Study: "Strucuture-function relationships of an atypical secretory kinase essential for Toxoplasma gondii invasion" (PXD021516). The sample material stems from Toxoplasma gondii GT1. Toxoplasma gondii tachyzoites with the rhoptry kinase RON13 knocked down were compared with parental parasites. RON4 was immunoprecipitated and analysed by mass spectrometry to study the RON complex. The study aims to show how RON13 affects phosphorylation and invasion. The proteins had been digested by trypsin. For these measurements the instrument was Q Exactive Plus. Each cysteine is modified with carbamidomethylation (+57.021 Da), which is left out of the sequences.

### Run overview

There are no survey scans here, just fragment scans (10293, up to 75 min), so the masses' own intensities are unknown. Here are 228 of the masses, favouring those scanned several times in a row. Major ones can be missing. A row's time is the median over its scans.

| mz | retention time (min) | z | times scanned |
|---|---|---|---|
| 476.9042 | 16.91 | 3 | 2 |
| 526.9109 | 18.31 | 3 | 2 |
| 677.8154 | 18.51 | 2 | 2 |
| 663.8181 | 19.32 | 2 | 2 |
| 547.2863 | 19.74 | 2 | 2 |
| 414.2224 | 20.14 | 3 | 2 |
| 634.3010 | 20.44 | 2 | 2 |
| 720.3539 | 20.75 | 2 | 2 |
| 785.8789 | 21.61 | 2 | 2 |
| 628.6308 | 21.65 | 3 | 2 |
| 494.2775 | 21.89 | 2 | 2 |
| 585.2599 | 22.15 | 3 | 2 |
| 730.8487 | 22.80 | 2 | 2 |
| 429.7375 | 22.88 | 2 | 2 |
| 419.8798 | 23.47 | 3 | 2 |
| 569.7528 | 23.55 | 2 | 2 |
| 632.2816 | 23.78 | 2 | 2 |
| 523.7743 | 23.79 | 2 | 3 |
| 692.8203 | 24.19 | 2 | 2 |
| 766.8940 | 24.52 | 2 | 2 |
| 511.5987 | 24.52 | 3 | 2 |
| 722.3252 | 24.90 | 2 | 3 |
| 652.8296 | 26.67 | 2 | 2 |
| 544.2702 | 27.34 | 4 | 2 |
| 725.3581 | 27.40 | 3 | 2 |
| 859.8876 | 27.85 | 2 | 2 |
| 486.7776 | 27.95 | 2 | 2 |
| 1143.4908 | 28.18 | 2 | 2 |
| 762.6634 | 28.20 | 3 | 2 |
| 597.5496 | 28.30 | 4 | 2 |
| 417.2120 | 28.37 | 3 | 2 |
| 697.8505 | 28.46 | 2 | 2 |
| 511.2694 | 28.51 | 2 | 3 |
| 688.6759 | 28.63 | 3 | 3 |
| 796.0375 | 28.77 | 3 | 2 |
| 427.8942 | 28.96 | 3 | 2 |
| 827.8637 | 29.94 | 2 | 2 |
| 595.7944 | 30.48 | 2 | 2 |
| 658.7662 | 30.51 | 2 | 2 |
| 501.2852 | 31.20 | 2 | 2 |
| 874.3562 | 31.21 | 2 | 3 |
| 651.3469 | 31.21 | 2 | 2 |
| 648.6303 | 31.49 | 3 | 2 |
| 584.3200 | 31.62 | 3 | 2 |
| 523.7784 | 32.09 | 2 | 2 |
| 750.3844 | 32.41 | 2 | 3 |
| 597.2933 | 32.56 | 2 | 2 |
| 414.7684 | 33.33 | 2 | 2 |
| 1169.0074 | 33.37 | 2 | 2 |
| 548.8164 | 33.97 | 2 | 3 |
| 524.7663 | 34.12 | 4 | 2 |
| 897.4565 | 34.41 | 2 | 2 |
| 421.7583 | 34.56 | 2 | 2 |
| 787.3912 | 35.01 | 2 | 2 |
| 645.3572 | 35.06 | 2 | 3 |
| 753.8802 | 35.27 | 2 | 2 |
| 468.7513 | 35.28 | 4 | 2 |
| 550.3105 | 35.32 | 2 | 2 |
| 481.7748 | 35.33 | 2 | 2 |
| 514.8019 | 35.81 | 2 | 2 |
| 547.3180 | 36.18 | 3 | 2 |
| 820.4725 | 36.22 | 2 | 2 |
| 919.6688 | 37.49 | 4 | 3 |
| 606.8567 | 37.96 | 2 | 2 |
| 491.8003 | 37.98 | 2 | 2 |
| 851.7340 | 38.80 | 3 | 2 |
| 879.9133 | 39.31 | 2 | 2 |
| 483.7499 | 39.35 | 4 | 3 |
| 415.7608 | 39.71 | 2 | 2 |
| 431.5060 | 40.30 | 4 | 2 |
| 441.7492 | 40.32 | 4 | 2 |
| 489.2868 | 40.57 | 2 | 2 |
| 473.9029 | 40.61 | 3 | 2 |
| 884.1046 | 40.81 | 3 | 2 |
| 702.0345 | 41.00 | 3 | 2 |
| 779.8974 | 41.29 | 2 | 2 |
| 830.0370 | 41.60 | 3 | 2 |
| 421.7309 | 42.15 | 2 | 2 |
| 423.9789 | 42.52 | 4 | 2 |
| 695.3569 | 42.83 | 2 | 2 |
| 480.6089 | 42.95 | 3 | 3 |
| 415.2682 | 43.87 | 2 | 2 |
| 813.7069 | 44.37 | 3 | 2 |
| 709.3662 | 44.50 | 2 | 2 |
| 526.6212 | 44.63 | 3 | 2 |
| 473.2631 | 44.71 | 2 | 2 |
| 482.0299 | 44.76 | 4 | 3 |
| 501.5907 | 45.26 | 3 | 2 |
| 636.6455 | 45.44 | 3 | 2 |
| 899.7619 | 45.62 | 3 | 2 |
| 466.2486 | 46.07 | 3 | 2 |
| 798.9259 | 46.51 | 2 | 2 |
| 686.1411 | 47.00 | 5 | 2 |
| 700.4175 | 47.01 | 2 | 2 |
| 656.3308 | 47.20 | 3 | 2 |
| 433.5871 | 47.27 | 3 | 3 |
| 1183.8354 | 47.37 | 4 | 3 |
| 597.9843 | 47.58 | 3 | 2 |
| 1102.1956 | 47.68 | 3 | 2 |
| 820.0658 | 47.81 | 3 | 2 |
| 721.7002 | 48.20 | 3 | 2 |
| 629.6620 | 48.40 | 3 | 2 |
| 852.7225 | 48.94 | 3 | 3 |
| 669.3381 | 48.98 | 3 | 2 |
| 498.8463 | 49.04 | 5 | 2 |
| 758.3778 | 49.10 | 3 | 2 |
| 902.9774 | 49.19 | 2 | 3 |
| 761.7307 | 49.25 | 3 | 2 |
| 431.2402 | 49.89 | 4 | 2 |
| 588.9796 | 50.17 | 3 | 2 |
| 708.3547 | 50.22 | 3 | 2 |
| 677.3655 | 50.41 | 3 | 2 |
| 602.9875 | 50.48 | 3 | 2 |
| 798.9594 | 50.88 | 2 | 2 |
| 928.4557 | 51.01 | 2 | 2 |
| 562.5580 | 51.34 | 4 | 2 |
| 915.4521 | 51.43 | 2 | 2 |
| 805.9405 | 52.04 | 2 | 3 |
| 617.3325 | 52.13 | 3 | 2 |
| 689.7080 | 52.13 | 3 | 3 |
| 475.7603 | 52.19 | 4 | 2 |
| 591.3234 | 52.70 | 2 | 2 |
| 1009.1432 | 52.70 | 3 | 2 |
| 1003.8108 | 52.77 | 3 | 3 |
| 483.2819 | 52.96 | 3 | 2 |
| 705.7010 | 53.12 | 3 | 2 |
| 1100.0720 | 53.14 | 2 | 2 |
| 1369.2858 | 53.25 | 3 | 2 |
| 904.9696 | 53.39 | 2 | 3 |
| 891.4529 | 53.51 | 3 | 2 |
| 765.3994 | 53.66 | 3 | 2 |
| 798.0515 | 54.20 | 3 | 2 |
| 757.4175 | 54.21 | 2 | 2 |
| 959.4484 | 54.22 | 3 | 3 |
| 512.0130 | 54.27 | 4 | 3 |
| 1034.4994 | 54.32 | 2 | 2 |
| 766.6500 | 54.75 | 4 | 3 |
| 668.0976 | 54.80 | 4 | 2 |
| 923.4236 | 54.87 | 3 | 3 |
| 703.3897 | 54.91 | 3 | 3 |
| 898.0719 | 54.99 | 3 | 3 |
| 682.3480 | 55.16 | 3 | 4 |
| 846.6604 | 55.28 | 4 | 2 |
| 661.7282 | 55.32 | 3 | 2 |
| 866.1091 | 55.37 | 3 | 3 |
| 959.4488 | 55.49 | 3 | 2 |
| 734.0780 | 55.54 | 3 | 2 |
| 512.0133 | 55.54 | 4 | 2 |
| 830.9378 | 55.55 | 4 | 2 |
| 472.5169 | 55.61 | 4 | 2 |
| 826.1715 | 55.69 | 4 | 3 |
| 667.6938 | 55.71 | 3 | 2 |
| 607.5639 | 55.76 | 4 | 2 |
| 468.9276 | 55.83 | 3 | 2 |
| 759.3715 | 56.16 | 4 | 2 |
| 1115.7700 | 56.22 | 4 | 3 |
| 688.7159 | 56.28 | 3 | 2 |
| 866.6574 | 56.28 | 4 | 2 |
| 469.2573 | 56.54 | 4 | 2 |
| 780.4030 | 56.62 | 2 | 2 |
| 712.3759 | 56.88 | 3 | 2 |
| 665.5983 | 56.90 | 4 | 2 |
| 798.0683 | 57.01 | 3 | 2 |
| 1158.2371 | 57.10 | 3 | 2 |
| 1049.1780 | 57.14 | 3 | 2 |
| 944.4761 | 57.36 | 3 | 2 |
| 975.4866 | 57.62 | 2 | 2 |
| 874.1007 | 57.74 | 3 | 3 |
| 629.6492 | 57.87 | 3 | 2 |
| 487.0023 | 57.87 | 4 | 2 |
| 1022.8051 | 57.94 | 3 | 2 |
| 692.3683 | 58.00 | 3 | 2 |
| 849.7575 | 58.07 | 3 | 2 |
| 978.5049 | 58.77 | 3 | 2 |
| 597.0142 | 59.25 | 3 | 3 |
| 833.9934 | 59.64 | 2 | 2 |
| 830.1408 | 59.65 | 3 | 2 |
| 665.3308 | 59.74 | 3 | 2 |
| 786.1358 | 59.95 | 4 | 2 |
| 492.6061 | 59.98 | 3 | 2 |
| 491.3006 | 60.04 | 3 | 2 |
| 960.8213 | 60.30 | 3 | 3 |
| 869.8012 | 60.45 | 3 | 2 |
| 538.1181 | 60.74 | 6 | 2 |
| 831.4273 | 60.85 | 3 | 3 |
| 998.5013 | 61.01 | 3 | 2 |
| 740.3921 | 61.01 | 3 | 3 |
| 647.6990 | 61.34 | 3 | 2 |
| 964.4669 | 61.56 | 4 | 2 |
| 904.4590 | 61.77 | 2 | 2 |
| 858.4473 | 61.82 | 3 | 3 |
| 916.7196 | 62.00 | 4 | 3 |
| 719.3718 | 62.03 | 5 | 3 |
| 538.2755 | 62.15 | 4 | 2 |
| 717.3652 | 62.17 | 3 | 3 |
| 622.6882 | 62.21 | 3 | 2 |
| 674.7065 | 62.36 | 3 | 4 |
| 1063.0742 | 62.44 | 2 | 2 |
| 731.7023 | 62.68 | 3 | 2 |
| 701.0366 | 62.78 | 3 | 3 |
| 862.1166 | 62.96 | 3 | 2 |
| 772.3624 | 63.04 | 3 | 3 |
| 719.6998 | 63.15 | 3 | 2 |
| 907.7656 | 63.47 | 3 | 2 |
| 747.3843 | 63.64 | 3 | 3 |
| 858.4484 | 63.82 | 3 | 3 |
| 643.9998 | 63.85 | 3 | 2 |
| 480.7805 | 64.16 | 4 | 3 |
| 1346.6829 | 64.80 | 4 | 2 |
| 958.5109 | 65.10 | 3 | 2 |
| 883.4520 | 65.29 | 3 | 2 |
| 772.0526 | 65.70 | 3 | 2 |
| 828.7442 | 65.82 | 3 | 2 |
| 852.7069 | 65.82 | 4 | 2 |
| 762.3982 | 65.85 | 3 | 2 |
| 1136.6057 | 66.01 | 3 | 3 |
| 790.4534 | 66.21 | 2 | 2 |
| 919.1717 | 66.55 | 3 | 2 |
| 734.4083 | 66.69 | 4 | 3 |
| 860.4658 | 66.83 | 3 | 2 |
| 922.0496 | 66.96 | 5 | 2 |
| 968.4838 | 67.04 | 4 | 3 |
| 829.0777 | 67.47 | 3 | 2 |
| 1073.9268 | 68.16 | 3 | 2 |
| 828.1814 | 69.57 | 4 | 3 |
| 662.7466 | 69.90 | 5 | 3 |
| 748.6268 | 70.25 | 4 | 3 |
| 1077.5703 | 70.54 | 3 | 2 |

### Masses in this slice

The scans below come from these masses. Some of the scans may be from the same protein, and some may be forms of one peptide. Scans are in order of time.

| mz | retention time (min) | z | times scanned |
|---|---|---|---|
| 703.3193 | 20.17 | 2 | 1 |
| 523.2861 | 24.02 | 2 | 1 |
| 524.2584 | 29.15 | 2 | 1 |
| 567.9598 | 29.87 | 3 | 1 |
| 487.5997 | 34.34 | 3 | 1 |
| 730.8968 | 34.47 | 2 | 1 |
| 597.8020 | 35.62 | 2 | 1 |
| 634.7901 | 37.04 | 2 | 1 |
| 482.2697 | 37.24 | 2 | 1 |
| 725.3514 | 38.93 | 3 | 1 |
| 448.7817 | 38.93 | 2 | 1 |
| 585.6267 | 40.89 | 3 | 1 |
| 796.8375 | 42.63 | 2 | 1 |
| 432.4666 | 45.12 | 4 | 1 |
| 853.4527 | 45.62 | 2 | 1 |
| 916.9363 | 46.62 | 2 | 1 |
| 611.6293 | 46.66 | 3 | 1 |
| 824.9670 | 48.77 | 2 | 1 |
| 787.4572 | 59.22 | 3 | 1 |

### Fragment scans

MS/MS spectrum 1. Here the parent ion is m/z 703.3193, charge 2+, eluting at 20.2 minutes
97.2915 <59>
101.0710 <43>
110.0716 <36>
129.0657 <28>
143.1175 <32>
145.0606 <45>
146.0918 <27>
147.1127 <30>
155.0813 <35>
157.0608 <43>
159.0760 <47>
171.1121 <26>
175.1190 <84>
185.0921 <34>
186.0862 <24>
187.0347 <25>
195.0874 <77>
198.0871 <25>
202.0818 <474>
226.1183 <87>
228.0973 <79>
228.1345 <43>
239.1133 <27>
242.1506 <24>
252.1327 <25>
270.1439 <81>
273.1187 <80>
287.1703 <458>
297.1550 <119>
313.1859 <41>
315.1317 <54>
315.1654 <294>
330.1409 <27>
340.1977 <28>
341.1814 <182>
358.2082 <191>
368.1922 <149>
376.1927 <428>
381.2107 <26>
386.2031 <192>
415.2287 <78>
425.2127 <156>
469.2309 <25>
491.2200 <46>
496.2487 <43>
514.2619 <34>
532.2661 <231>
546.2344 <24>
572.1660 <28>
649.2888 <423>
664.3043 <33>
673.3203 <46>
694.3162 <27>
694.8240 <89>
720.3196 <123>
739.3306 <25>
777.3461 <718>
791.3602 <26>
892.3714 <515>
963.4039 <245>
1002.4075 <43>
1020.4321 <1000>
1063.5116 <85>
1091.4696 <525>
Peptide call: SGGLAGADGAGTDGGSR (near certain, 99%)
Interpreted peaks: 1020.4321 y12; 777.3461 y9; 1091.4696 y13; 892.3714 y10; 202.0818 b3; 287.1703 a4; 376.1927 y4; 649.2888 y7; 315.1654 b4; 963.4039 y11; 386.2031 b5; 358.2082 a5; 425.2127 b6-H2O; 368.1922 b5-H2O; 720.3196 y8; 297.1550 b4-H2O; 175.1190 y1; 315.1317 int AGAD; 159.0760 int GT; 491.2200 y5; 145.0606 b2; 228.1345 int GGL; 101.0710 int AG-CO; 496.2487 b7-H2O; 313.1859 int LAGA; 514.2619 b7; 143.1175 int GL-CO; 129.0657 int AG; 694.3162 p-H2O++; 171.1121 int GL; 739.3306 b10-H2O; 186.0862 int GAG; 546.2344 y13++; 242.1506 int GLA

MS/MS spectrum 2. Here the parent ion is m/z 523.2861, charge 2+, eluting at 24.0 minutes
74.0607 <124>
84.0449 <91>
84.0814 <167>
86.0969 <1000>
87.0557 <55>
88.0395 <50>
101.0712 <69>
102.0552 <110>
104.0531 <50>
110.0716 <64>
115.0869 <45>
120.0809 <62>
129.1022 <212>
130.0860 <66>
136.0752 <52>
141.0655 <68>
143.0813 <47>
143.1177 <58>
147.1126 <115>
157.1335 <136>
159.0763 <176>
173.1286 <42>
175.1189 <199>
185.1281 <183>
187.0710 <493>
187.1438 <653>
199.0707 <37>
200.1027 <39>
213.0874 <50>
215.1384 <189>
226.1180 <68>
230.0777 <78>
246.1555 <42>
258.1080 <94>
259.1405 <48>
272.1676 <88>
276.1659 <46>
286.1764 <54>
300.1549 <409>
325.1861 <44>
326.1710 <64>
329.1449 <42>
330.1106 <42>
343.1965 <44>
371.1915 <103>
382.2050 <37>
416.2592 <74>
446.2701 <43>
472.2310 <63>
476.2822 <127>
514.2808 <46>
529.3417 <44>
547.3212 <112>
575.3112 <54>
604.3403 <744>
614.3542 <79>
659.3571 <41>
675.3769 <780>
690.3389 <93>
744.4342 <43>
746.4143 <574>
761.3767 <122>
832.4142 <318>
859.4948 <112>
Peptide call: GELAAGATVTR (near certain, 99%)
Interpreted peaks: 86.0969 imm(L/I); 675.3769 y7; 604.3403 y6; 746.4143 y8; 187.0710 b2; 300.1549 b3; 175.1189 y1; 185.1281 int LA; 159.0763 a2; 157.1335 int LA-CO; 476.2822 y4; 74.0607 imm(T); 547.3212 y5; 859.4948 y9; 102.0552 imm(E); 371.1915 b4; 84.0449 imm(E-H2O); 259.1405 y2-NH3; 143.0813 int AA; 514.2808 p-H2O++; 276.1659 y2; 115.0869 int AA-CO; 343.1965 a4; 200.1027 int AAG
Probable second peptide in the scan: TLAADETVAR [z=2] - 215.1384 b2; 246.1555 y2; 286.1764 b3; 446.2701 y4; 575.3112 y5; 690.3389 y6; 761.3767 y7; 832.4142 y8

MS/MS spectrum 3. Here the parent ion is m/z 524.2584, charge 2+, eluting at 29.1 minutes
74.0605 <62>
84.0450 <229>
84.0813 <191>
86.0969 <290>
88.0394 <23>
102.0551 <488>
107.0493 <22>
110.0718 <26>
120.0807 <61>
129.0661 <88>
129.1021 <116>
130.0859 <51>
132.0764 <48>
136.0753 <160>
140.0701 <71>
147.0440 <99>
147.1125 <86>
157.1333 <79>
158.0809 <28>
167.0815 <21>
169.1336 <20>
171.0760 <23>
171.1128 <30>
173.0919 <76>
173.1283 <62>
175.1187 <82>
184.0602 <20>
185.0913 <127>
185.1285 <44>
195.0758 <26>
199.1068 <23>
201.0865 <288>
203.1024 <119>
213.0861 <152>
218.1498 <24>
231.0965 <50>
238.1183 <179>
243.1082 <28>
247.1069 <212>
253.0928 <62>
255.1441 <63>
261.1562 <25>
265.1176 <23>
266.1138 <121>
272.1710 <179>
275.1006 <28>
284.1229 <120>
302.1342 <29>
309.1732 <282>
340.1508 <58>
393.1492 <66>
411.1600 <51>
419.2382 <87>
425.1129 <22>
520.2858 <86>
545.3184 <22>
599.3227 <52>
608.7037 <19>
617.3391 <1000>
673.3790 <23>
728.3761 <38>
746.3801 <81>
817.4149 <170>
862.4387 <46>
Peptide call: ETAEPTFPR (near certain, 99%)
Interpreted peaks: 617.3391 y5; 102.0551 a1; 201.0865 int AE; 309.1732 y5++; 84.0450 imm(E-H2O); 272.1710 y2; 817.4149 y7; 213.0861 b2-H2O; 284.1229 b3-H2O; 203.1024 a2; 419.2382 y3; 520.2858 y4; 175.1187 y1; 746.3801 y6; 173.0919 int TA; 255.1441 y2-NH3; 74.0605 imm(T); 120.0807 imm(F); 599.3227 y5-H2O; 231.0965 b2; 728.3761 y6-H2O; 171.1128 int PT-CO; 302.1342 b3; 199.1068 int PT

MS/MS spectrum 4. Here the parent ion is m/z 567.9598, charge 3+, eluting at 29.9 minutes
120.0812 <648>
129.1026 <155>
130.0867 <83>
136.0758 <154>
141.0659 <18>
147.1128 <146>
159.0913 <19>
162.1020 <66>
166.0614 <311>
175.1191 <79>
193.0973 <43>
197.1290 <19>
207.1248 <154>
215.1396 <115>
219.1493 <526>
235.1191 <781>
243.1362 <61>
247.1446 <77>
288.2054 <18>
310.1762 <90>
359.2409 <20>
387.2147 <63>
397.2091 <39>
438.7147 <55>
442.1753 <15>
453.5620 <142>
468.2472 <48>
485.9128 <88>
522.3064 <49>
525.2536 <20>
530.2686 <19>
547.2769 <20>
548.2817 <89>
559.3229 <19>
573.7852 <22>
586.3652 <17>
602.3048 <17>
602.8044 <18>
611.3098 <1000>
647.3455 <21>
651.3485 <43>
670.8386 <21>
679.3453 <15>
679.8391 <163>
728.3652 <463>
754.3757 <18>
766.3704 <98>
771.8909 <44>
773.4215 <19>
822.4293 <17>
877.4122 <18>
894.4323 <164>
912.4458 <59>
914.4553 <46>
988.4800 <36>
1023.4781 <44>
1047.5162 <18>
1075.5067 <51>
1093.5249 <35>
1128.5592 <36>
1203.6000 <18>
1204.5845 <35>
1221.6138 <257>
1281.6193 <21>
Peptide call: FVPHPIREEEASYK (near certain, 99%)
Interpreted peaks: 611.3098 y10++; 235.1191 int PH; 120.0812 imm(F); 219.1493 a2; 728.3652 y12++; 1221.6138 y10; 679.8391 y11++; 129.1026 y1-H2O; 207.1248 int PH-CO; 136.0758 imm(Y); 147.1128 y1; 453.5620 y11+++; 310.1762 y2; 485.9128 y12+++; 130.0867 y1-NH3; 247.1446 b2; 468.2472 y4; 397.2091 y3; 1204.5845 y10-NH3; 670.8386 y11-H2O++; 197.1290 int VP; 602.8044 y10-H2O++ M+1; 1203.6000 y10-H2O; 754.3757 int PIREEE; 602.3048 y10-H2O++

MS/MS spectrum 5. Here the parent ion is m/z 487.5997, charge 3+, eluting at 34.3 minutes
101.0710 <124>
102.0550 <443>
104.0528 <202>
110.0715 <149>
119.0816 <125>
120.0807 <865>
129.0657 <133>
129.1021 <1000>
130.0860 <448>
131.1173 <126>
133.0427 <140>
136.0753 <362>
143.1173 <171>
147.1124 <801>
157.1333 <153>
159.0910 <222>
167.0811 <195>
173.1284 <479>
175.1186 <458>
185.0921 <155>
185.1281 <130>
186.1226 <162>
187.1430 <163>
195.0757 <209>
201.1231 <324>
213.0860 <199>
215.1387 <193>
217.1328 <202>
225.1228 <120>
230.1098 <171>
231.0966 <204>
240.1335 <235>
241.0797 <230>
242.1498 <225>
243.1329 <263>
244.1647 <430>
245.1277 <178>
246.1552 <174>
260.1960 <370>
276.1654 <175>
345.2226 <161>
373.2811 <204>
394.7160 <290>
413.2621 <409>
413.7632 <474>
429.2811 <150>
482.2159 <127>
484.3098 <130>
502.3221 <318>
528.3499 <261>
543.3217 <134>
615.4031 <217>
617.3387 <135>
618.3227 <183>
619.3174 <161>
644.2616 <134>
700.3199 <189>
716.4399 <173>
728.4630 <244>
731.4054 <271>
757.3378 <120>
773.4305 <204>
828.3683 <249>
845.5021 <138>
Peptide call: EETQKETLELLK (near certain, 99%)
Interpreted peaks: 129.1021 y1-H2O; 147.1124 y1; 130.0860 y1-NH3; 102.0550 a1; 260.1960 y2; 502.3221 y4; 828.3683 b7-H2O; 241.0797 b2-H2O; 615.4031 y5; 373.2811 y3; 231.0966 a2; 187.1430 y3++; 845.5021 y7; 484.3098 y4-H2O; 101.0710 imm(Q)

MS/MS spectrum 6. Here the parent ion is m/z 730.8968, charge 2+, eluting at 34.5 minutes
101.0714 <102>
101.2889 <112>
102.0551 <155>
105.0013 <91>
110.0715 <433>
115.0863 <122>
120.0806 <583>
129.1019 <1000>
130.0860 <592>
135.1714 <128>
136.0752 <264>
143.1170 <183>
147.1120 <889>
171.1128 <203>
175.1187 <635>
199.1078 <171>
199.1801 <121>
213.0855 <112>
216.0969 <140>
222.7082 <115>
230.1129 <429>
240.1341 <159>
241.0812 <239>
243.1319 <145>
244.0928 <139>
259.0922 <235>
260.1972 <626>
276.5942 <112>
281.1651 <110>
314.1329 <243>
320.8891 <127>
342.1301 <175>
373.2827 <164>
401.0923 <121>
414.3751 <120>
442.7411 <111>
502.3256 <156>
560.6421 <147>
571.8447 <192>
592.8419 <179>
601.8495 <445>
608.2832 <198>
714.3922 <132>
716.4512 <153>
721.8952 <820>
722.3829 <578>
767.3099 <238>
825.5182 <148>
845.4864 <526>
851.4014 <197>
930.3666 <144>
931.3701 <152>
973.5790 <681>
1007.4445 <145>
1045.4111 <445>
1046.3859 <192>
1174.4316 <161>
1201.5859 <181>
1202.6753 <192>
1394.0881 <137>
The same neutral mass as scan 5, at another charge and at about the same time. Recurring here: that scan's y1, y2, y3, y4 and y7.
Peptide call: EETQKETLELLK (near certain, 99%)
Interpreted peaks: 129.1019 y1-H2O; 147.1120 y1; 721.8952 p-H2O++; 973.5790 y8; 260.1972 y2; 130.0860 y1-NH3; 722.3829 p-NH3++; 845.4864 y7; 601.8495 y10++; 230.1129 int TQ; 241.0812 b2-H2O; 259.0922 b2; 1202.6753 y10; 1201.5859 b10; 592.8419 y10-H2O++; 342.1301 b3-H2O; 373.2827 y3; 502.3256 y4; 102.0551 a1; 716.4512 y6; 243.1319 int LE; 101.0714 imm(Q)

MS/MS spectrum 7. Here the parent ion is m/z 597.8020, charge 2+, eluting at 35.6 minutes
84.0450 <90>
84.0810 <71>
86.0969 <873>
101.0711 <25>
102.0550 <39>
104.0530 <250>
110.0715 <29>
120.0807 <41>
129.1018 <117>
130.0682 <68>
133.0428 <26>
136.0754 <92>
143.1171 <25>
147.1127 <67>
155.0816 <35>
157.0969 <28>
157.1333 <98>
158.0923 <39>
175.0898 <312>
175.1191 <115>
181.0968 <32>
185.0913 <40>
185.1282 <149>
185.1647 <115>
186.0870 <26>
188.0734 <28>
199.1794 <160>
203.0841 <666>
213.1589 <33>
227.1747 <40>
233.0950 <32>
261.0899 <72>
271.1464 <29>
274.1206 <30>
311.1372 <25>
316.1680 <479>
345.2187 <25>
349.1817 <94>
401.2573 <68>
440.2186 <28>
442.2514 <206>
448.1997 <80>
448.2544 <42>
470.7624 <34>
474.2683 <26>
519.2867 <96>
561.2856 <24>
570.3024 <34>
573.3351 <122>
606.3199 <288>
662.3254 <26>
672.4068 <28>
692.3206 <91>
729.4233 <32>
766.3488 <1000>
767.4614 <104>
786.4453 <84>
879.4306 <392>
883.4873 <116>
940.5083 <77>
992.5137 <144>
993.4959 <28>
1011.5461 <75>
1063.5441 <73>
Peptide call: MALICSAVSSR (near certain, 99%)
Interpreted peaks: 766.3488 y7; 86.0969 imm(L/I); 203.0841 b2; 316.1680 b3; 879.4306 y8; 175.0898 a2; 606.3199 y6; 104.0530 imm(M); 199.1794 int LI-CO; 992.5137 y9; 175.1191 y1; 519.2867 y5; 349.1817 y3; 1063.5441 y10; 448.2544 y4; 227.1747 int LI; 158.0923 y1-NH3; 274.1206 int IC; 440.2186 y8++; 133.0428 imm(C(cam))
Probable second peptide in the scan: LAAGPGGVVGEIR [z=2] - 185.1282 b2; 474.2683 y4; 573.3351 y5; 729.4233 y7; 786.4453 y8

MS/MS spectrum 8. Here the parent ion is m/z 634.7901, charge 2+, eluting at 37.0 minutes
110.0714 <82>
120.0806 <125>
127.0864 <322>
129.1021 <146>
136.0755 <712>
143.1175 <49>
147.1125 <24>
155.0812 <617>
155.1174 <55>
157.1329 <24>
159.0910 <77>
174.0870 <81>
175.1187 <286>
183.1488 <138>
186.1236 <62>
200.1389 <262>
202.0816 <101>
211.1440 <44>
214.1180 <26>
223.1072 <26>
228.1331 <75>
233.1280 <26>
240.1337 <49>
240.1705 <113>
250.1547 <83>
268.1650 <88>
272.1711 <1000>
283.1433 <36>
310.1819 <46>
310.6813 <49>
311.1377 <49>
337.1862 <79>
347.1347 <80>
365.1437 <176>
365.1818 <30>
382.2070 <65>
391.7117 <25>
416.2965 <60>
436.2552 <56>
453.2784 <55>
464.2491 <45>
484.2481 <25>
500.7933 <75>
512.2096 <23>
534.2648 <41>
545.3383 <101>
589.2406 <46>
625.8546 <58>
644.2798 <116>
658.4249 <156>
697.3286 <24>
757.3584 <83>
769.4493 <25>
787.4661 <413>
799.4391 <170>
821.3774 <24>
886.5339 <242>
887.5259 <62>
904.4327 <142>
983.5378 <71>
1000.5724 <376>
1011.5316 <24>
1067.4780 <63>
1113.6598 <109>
Peptide call: NSYFICPDPR (near certain, 99%)
Interpreted peaks: 272.1711 y2; 136.0755 imm(Y); 175.1187 y1; 365.1437 b3; 904.4327 y7; 120.0806 imm(F); 644.2798 y5; 202.0816 b2; 757.3584 y6; 174.0870 a2; 347.1347 b3-H2O; 1067.4780 y8; 484.2481 y4; 512.2096 b4

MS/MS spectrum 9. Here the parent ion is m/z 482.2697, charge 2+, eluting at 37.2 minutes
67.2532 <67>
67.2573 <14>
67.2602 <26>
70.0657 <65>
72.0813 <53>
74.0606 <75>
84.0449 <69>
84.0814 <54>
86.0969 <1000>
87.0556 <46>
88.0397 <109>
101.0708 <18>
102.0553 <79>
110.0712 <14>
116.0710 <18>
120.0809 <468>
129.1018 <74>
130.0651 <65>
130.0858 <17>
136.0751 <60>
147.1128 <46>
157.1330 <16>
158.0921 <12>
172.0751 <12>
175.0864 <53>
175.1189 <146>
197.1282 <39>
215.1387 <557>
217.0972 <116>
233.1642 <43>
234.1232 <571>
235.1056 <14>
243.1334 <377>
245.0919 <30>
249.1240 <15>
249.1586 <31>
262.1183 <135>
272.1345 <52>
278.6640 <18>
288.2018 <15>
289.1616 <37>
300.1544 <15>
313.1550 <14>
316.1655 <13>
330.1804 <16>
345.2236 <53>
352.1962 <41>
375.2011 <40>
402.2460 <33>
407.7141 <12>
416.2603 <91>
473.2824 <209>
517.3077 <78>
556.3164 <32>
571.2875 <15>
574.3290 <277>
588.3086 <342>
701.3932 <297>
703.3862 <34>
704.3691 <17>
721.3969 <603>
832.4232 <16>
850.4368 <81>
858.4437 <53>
Peptide call: LEFGTAGLR (very likely, 90%)
Interpreted peaks: 86.0969 imm(L/I); 721.3969 y7; 215.1387 a2; 120.0809 imm(F); 243.1334 b2; 574.3290 y6; 175.1189 y1; 416.2603 y4; 850.4368 y8; 102.0553 imm(E); 517.3077 y5; 74.0606 imm(T); 84.0449 imm(E-H2O); 345.2236 y3; 352.1962 y7-H2O++; 703.3862 y7-H2O; 556.3164 y6-H2O; 278.6640 y6-H2O++; 704.3691 y7-NH3; 832.4232 y8-H2O; 288.2018 y2; 158.0921 y1-NH3

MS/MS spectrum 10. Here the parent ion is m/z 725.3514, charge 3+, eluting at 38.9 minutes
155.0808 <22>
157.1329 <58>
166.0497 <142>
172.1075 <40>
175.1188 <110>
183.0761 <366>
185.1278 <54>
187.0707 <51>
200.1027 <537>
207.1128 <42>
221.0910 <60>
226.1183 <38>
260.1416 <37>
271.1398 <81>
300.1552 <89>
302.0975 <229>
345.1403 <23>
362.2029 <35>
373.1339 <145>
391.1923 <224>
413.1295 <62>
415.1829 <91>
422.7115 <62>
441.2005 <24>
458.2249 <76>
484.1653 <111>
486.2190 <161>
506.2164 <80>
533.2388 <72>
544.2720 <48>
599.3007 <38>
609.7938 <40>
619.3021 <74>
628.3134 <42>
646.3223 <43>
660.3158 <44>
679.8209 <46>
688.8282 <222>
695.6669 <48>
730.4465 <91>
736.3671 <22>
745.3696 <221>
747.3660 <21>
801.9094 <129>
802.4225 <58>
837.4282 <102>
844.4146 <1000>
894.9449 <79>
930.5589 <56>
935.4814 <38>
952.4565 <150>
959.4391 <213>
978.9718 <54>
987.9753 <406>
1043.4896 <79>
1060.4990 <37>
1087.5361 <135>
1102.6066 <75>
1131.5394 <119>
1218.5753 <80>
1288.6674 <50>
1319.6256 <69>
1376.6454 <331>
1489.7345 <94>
Peptide call: AQADDALIGTMKDPQLDSER (near certain, 99%)
Interpreted peaks: 844.4146 y7; 200.1027 b2; 987.9753 y18++; 183.0761 b2-NH3; 1376.6454 y12; 302.0975 int ADD; 391.1923 y3; 688.8282 y12++; 745.3696 y13++; 959.4391 y8; 952.4565 y17++; 373.1339 int ADDA; 1087.5361 y9; 801.9094 y14++; 484.1653 b5-NH3; 175.1188 y1; 837.4282 y15++; 1489.7345 y13; 415.1829 int DDAL; 300.1552 int DAL; 271.1398 b3; 506.2164 y4; 1218.5753 y10; 894.9449 y16++; 1043.4896 y19-NH3++; 619.3021 y5; 1319.6256 y11; 422.7115 y7++; 157.1329 int AL-CO; 185.1278 int AL; 978.9718 y18-H2O++; 187.0707 int AD; 544.2720 y9++; 679.8209 y12-H2O++; 660.3158 y11++; 609.7938 y10++; 172.1075 a2; 599.3007 b12-H2O++; 226.1183 int PQ; 260.1416 int MK; 736.3671 y13-H2O++; 747.3660 y6

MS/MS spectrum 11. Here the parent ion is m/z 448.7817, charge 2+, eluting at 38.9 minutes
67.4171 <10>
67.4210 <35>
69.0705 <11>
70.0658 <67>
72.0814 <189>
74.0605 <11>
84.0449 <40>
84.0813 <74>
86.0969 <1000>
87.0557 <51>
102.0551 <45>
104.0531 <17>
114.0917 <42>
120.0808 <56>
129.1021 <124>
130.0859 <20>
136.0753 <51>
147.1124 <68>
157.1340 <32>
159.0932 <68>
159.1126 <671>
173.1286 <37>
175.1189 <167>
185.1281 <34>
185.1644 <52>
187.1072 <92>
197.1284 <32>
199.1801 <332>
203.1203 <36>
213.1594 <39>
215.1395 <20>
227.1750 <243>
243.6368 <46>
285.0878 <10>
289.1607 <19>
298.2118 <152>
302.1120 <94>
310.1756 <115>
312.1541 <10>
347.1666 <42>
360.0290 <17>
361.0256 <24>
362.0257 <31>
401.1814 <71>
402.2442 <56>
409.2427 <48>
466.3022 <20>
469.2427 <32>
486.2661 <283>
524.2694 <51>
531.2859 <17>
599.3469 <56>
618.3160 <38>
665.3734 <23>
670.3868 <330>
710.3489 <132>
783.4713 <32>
Peptide call: LLALPVDR (near certain, 98%)
Interpreted peaks: 86.0969 imm(L/I); 199.1801 a2; 670.3868 y6; 486.2661 y4; 227.1750 b2; 72.0814 imm(V); 175.1189 y1; 298.2118 b3; 70.0658 imm(P); 599.3469 y5; 243.6368 y4++; 185.1281 int LA; 783.4713 y7; 157.1340 int LA-CO; 197.1284 int PV; 469.2427 y4-NH3; 312.1541 int PVD

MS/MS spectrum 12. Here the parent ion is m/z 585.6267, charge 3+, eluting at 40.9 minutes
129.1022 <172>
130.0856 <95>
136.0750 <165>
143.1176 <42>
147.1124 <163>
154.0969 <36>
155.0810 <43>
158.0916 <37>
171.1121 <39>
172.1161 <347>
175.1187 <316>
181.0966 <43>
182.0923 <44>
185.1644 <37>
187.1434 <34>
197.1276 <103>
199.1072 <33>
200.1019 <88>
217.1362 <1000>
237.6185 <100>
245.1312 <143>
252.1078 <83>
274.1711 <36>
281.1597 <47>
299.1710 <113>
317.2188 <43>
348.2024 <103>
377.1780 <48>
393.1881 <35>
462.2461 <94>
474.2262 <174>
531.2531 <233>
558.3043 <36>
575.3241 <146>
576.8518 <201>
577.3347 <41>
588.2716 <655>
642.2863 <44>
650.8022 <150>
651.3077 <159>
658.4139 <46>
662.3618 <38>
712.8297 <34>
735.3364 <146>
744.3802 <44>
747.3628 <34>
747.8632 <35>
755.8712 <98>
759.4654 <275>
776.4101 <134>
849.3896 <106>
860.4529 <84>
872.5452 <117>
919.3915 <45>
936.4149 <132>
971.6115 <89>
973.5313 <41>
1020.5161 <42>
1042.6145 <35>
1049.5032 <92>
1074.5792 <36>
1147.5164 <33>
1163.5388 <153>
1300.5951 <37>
Peptide call: MLPLHNLSNFGGPSDR (near certain, 99%)
Interpreted peaks: 217.1362 a2; 588.2716 y6; 175.1187 y1; 531.2531 y5; 474.2262 y4; 651.3077 y12++ M+1; 1163.5388 y11; 650.8022 y12++; 575.3241 int PLHNL; 735.3364 y7; 245.1312 b2; 936.4149 y9; 849.3896 y8; 348.2024 int PLH; 237.6185 y4++; 755.8712 y14++; 462.2461 int PLHN; 1049.5032 y10; 252.1078 int HN; 377.1780 y3; 919.3915 y9-NH3; 642.2863 y12-NH3++; 155.0810 int GP; 1020.5161 b9; 662.3618 int PLHNLS; 1300.5951 y12; 158.0916 y1-NH3; 747.8632 y14-NH3++ M+1; 747.3628 y14-NH3++
Probable second peptide in the scan: QAVITEIVAVK [z=2] - 147.1124 y1; 200.1019 b2; 299.1710 b3; 317.2188 y3; 658.4139 y6; 872.5452 y8; 971.6115 y9

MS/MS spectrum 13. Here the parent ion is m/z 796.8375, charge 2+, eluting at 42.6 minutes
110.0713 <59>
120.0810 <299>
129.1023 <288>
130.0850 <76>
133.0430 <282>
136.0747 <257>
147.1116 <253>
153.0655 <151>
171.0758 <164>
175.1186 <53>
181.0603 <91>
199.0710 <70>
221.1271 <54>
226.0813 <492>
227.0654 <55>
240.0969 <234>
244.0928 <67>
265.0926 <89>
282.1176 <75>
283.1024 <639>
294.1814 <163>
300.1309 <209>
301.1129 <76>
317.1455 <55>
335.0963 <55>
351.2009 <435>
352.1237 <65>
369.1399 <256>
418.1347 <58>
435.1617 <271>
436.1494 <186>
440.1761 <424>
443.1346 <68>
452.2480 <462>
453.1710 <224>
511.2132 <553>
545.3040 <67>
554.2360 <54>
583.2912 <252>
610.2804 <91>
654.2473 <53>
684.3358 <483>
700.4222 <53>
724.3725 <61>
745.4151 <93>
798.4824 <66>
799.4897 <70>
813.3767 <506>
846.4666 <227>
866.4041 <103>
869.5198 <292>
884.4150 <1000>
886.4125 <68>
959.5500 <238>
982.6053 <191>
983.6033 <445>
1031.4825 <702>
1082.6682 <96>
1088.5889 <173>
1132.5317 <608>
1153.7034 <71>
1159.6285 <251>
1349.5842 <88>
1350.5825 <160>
Peptide call: ENGCTFAETMTGFK (near certain, 99%)
Interpreted peaks: 884.4150 y8; 1031.4825 y9; 283.1024 b3-H2O; 1132.5317 y10; 813.3767 y7; 226.0813 b2-H2O; 684.3358 y6; 452.2480 y4; 351.2009 y3; 120.0810 imm(F); 129.1023 y1-H2O; 133.0430 imm(C(cam)); 147.1116 y1; 583.2912 y5; 294.1814 y2; 866.4041 y8-H2O; 1349.5842 y12; 301.1129 b3; 130.0850 y1-NH3; 443.1346 b4-H2O; 244.0928 b2; 227.0654 b2-NH3

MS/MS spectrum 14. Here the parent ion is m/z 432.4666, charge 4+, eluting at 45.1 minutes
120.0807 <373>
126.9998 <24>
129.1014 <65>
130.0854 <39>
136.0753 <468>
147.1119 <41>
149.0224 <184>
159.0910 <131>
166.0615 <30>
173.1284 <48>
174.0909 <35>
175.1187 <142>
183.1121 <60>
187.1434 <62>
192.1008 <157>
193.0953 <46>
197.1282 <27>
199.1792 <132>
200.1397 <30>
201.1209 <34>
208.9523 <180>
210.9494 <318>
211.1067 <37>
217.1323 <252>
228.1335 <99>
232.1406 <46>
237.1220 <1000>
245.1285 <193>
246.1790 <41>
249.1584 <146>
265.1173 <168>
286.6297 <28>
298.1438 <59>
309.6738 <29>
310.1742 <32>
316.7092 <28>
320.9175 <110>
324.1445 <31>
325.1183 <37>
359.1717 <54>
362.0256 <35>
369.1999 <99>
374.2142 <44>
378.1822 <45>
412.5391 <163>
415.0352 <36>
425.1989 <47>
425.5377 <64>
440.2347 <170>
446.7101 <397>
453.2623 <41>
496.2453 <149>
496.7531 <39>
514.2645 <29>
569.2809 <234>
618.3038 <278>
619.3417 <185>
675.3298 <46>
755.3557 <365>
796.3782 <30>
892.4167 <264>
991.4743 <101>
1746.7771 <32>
Peptide call: TYINPFVHWEAHGR (near certain, 99%)
Interpreted peaks: 237.1220 a2; 136.0753 imm(Y); 446.7101 y7++; 120.0807 imm(F); 755.3557 y6; 618.3038 y10++; 892.4167 y7; 217.1323 int PF-CO; 569.2809 y5; 245.1285 int PF; 440.2347 y4; 265.1173 b2; 412.5391 y10+++; 496.2453 y8++; 175.1187 y1; 159.0910 imm(W); 991.4743 y8; 228.1335 int IN; 369.1999 y3; 298.1438 y7+++; 359.1717 int NPF; 675.3298 y11++; 232.1406 y2; 378.1822 y6++; 324.1445 int HW; 796.3782 int PFVHWE; 200.1397 int IN-CO

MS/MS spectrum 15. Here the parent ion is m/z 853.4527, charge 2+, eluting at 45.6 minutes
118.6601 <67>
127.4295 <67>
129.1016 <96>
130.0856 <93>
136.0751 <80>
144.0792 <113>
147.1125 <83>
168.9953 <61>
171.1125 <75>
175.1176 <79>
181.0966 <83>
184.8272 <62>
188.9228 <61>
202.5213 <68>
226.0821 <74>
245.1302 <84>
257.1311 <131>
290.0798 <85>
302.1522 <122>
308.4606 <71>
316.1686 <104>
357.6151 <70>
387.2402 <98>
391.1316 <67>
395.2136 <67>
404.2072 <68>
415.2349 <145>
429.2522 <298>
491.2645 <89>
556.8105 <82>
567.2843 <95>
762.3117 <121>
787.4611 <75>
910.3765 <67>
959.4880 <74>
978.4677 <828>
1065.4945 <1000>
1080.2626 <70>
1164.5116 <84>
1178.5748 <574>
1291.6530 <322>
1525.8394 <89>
Peptide call: VAMILLSPAQDQYTR (near certain, 99%)
Interpreted peaks: 1065.4945 y9; 978.4677 y8; 1178.5748 y10; 1291.6530 y11; 429.2522 int AMIL; 415.2349 b4; 302.1522 b3; 316.1686 int AMI; 387.2402 a4; 567.2843 y4; 245.1302 int MI; 136.0751 imm(Y); 175.1176 y1; 171.1125 b2

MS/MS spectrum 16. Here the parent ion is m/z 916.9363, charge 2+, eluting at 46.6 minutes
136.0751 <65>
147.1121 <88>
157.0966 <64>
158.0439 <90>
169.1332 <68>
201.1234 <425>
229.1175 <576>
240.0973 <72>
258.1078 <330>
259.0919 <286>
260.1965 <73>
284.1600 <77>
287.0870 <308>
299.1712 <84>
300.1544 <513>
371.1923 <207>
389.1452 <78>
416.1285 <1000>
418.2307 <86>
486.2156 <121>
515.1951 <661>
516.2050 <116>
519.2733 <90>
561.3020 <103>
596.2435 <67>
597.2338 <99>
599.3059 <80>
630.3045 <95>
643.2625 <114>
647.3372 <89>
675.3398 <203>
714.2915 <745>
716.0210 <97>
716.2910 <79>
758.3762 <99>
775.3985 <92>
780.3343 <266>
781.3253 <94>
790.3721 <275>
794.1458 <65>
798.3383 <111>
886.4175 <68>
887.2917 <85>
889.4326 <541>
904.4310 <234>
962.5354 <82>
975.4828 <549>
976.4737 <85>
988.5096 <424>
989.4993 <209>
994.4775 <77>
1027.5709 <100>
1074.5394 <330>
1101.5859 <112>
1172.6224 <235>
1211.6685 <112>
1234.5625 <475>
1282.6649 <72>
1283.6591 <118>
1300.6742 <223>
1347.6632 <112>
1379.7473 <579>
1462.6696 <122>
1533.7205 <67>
Peptide call: DIAADLCVAEQQGSDLK (near certain, 99%)
Interpreted peaks: 229.1175 b2; 975.4828 y9; 300.1544 b3; 1234.5625 y11; 201.1234 a2; 258.1078 int AAD; 1074.5394 y10; 904.4310 y8; 371.1923 b4; 1462.6696 y13; 486.2156 b5; 1347.6632 y12; 758.3762 y7-NH3; 630.3045 y6-NH3; 775.3985 y7; 519.2733 y5; 647.3372 y6; 147.1121 y1; 599.3059 b6; 389.1452 int DLC; 260.1965 y2; 886.4175 y8-H2O; 1533.7205 y14

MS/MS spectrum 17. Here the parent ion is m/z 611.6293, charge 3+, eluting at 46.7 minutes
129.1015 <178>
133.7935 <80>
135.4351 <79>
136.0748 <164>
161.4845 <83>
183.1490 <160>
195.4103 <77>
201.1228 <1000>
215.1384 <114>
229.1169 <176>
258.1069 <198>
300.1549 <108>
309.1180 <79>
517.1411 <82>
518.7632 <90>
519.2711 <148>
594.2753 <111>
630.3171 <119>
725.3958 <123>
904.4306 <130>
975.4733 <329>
Same neutral mass as scan 16, in a different charge state and at about the same time. Recurring here: scan 16's b2, b3, y5, y8 and y9.
Peptide call: DIAADLCVAEQQGSDLK (very likely, 90%)
Interpreted peaks: 201.1228 a2; 975.4733 y9; 258.1069 int EQ; 129.1015 y1-H2O; 229.1169 b2; 519.2711 y5; 904.4306 y8; 630.3171 y6-NH3; 300.1549 b3

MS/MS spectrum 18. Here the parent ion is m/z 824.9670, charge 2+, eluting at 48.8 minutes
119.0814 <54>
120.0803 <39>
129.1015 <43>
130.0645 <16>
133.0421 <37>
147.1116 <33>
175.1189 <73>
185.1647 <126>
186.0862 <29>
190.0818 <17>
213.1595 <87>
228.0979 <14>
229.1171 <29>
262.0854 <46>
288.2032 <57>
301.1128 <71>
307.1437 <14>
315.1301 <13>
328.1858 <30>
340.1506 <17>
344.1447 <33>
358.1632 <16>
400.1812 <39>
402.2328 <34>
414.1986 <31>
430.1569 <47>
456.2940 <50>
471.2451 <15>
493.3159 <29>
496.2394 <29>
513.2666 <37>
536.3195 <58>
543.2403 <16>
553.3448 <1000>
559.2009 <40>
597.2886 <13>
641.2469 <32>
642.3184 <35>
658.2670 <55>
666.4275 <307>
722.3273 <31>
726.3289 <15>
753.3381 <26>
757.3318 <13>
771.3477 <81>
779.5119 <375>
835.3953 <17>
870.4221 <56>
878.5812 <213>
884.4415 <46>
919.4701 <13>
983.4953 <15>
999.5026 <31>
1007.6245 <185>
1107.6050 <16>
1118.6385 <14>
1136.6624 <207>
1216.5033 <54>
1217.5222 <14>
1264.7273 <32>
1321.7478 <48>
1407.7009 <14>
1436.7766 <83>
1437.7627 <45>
Peptide call: VLDGQEEVILPPALR (near certain, 99%)
Interpreted peaks: 553.3448 y5; 779.5119 y7; 666.4275 y6; 878.5812 y8; 1136.6624 y10; 1007.6245 y9; 185.1647 a2; 213.1595 b2; 1436.7766 y13; 771.3477 b7; 175.1189 y1; 301.1128 int DGQ; 536.3195 y5-NH3; 288.2032 y2; 870.4221 b8; 456.2940 y4; 1321.7478 y12; 430.1569 int DGQE; 513.2666 b5; 1264.7273 y11; 414.1986 int LDGQ; 328.1858 b3; 186.0862 int GQ; 496.2394 b5-NH3; 229.1171 int LD; 753.3381 b7-H2O; 340.1506 int EEV-H2O; 358.1632 int EEV; 983.4953 b9; 471.2451 int EEVI; 315.1301 int GQE

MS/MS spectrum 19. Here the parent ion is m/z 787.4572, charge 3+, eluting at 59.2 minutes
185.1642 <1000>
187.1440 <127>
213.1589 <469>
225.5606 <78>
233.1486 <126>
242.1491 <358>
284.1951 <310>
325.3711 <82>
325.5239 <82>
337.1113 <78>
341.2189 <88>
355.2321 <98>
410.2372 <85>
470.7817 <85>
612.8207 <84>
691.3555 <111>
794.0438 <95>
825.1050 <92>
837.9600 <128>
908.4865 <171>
Peptide call: VIAAVISDFVKPEIHPAIQVTL (toss-up, 60%)
Interpreted peaks: 185.1642 a2; 213.1589 b2; 242.1491 int IQ; 284.1951 b3; 233.1486 y2; 355.2321 b4; 341.2189 int IQV; 410.2372 int PAIQ

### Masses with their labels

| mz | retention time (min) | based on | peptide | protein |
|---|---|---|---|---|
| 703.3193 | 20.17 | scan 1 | SGGLAGADGAGTDGGSR | Putative transport protein Sec24 (A0A125YZT0) |
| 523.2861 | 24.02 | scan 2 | GELAAGATVTR | Putative ubiquinol cytochrome c oxidoreductase (S7UK06) |
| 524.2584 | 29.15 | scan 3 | ETAEPTFPR | Putative ubiquinol cytochrome c oxidoreductase (S7UK06) |
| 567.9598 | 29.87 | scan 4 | FVPHPIREEEASYK | Ribosomal protein RPS4 (A0A125YYJ0) |
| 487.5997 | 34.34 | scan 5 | EETQKETLELLK | Glucosephosphate-mutase GPM2 (A0A125YJC3) |
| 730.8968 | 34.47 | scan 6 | EETQKETLELLK | Glucosephosphate-mutase GPM2 (A0A125YJC3) |
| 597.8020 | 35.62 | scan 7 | MALICSAVSSR | Glucosephosphate-mutase GPM2 (A0A125YJC3) |
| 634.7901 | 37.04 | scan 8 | NSYFICPDPR | Glucosephosphate-mutase GPM2 (A0A125YJC3) |
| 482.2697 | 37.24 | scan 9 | LEFGTAGLR | Glucosephosphate-mutase GPM2 (A0A125YJC3) |
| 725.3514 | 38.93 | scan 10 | AQADDALIGTMKDPQLDSER | Putative ubiquinol cytochrome c oxidoreductase (S7UK06) |
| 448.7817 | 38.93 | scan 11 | LLALPVDR | Putative transport protein Sec24 (A0A125YZT0) |
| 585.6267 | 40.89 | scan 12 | MLPLHNLSNFGGPSDR | Putative transport protein Sec24 (A0A125YZT0) |
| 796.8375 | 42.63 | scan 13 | ENGCTFAETMTGFK | Glucosephosphate-mutase GPM2 (A0A125YJC3) |
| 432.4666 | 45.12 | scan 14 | TYINPFVHWEAHGR | Putative transport protein Sec24 (A0A125YZT0) |
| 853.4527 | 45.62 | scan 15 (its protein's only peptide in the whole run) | VAMILLSPAQDQYTR | Transmembrane protein (A0A125YXJ2) (rests on one peptide) |
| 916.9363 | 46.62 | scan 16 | DIAADLCVAEQQGSDLK | Glucosephosphate-mutase GPM2 (A0A125YJC3) |
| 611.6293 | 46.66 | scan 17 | DIAADLCVAEQQGSDLK | Glucosephosphate-mutase GPM2 (A0A125YJC3) |
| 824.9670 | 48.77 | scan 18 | VLDGQEEVILPPALR | Putative transport protein Sec24 (A0A125YZT0) |
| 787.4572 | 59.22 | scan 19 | VIAAVISDFVKPEIHPAIQVTL (uncertain) | Glucosephosphate-mutase GPM2 (A0A125YJC3), if the peptide is right |

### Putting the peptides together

- Scans 1, 11, 12, 14 and 18: 5 peptides of Putative transport protein Sec24 (TGGT1_277000, A0A125YZT0). These scans cover residues 236-249, 469-485, 824-831 and 840-870 of its 1019 residues.
- Scans 2, 3 and 10: 3 peptides of Putative ubiquinol cytochrome c oxidoreductase (TGGT1_320220, S7UK06). These scans cover residues 239-247, 254-264 and 399-418 of its 487 residues.
- Scans 5, 6, 7, 8, 9, 13, 16 and 17: 6 peptides of Glucosephosphate-mutase GPM2 (TGGT1_318580, A0A125YJC3). These scans cover residues 27-38, 53-61, 234-250, 369-379, 387-400 and 476-485 of its 597 residues. Scan 19 may belong here too.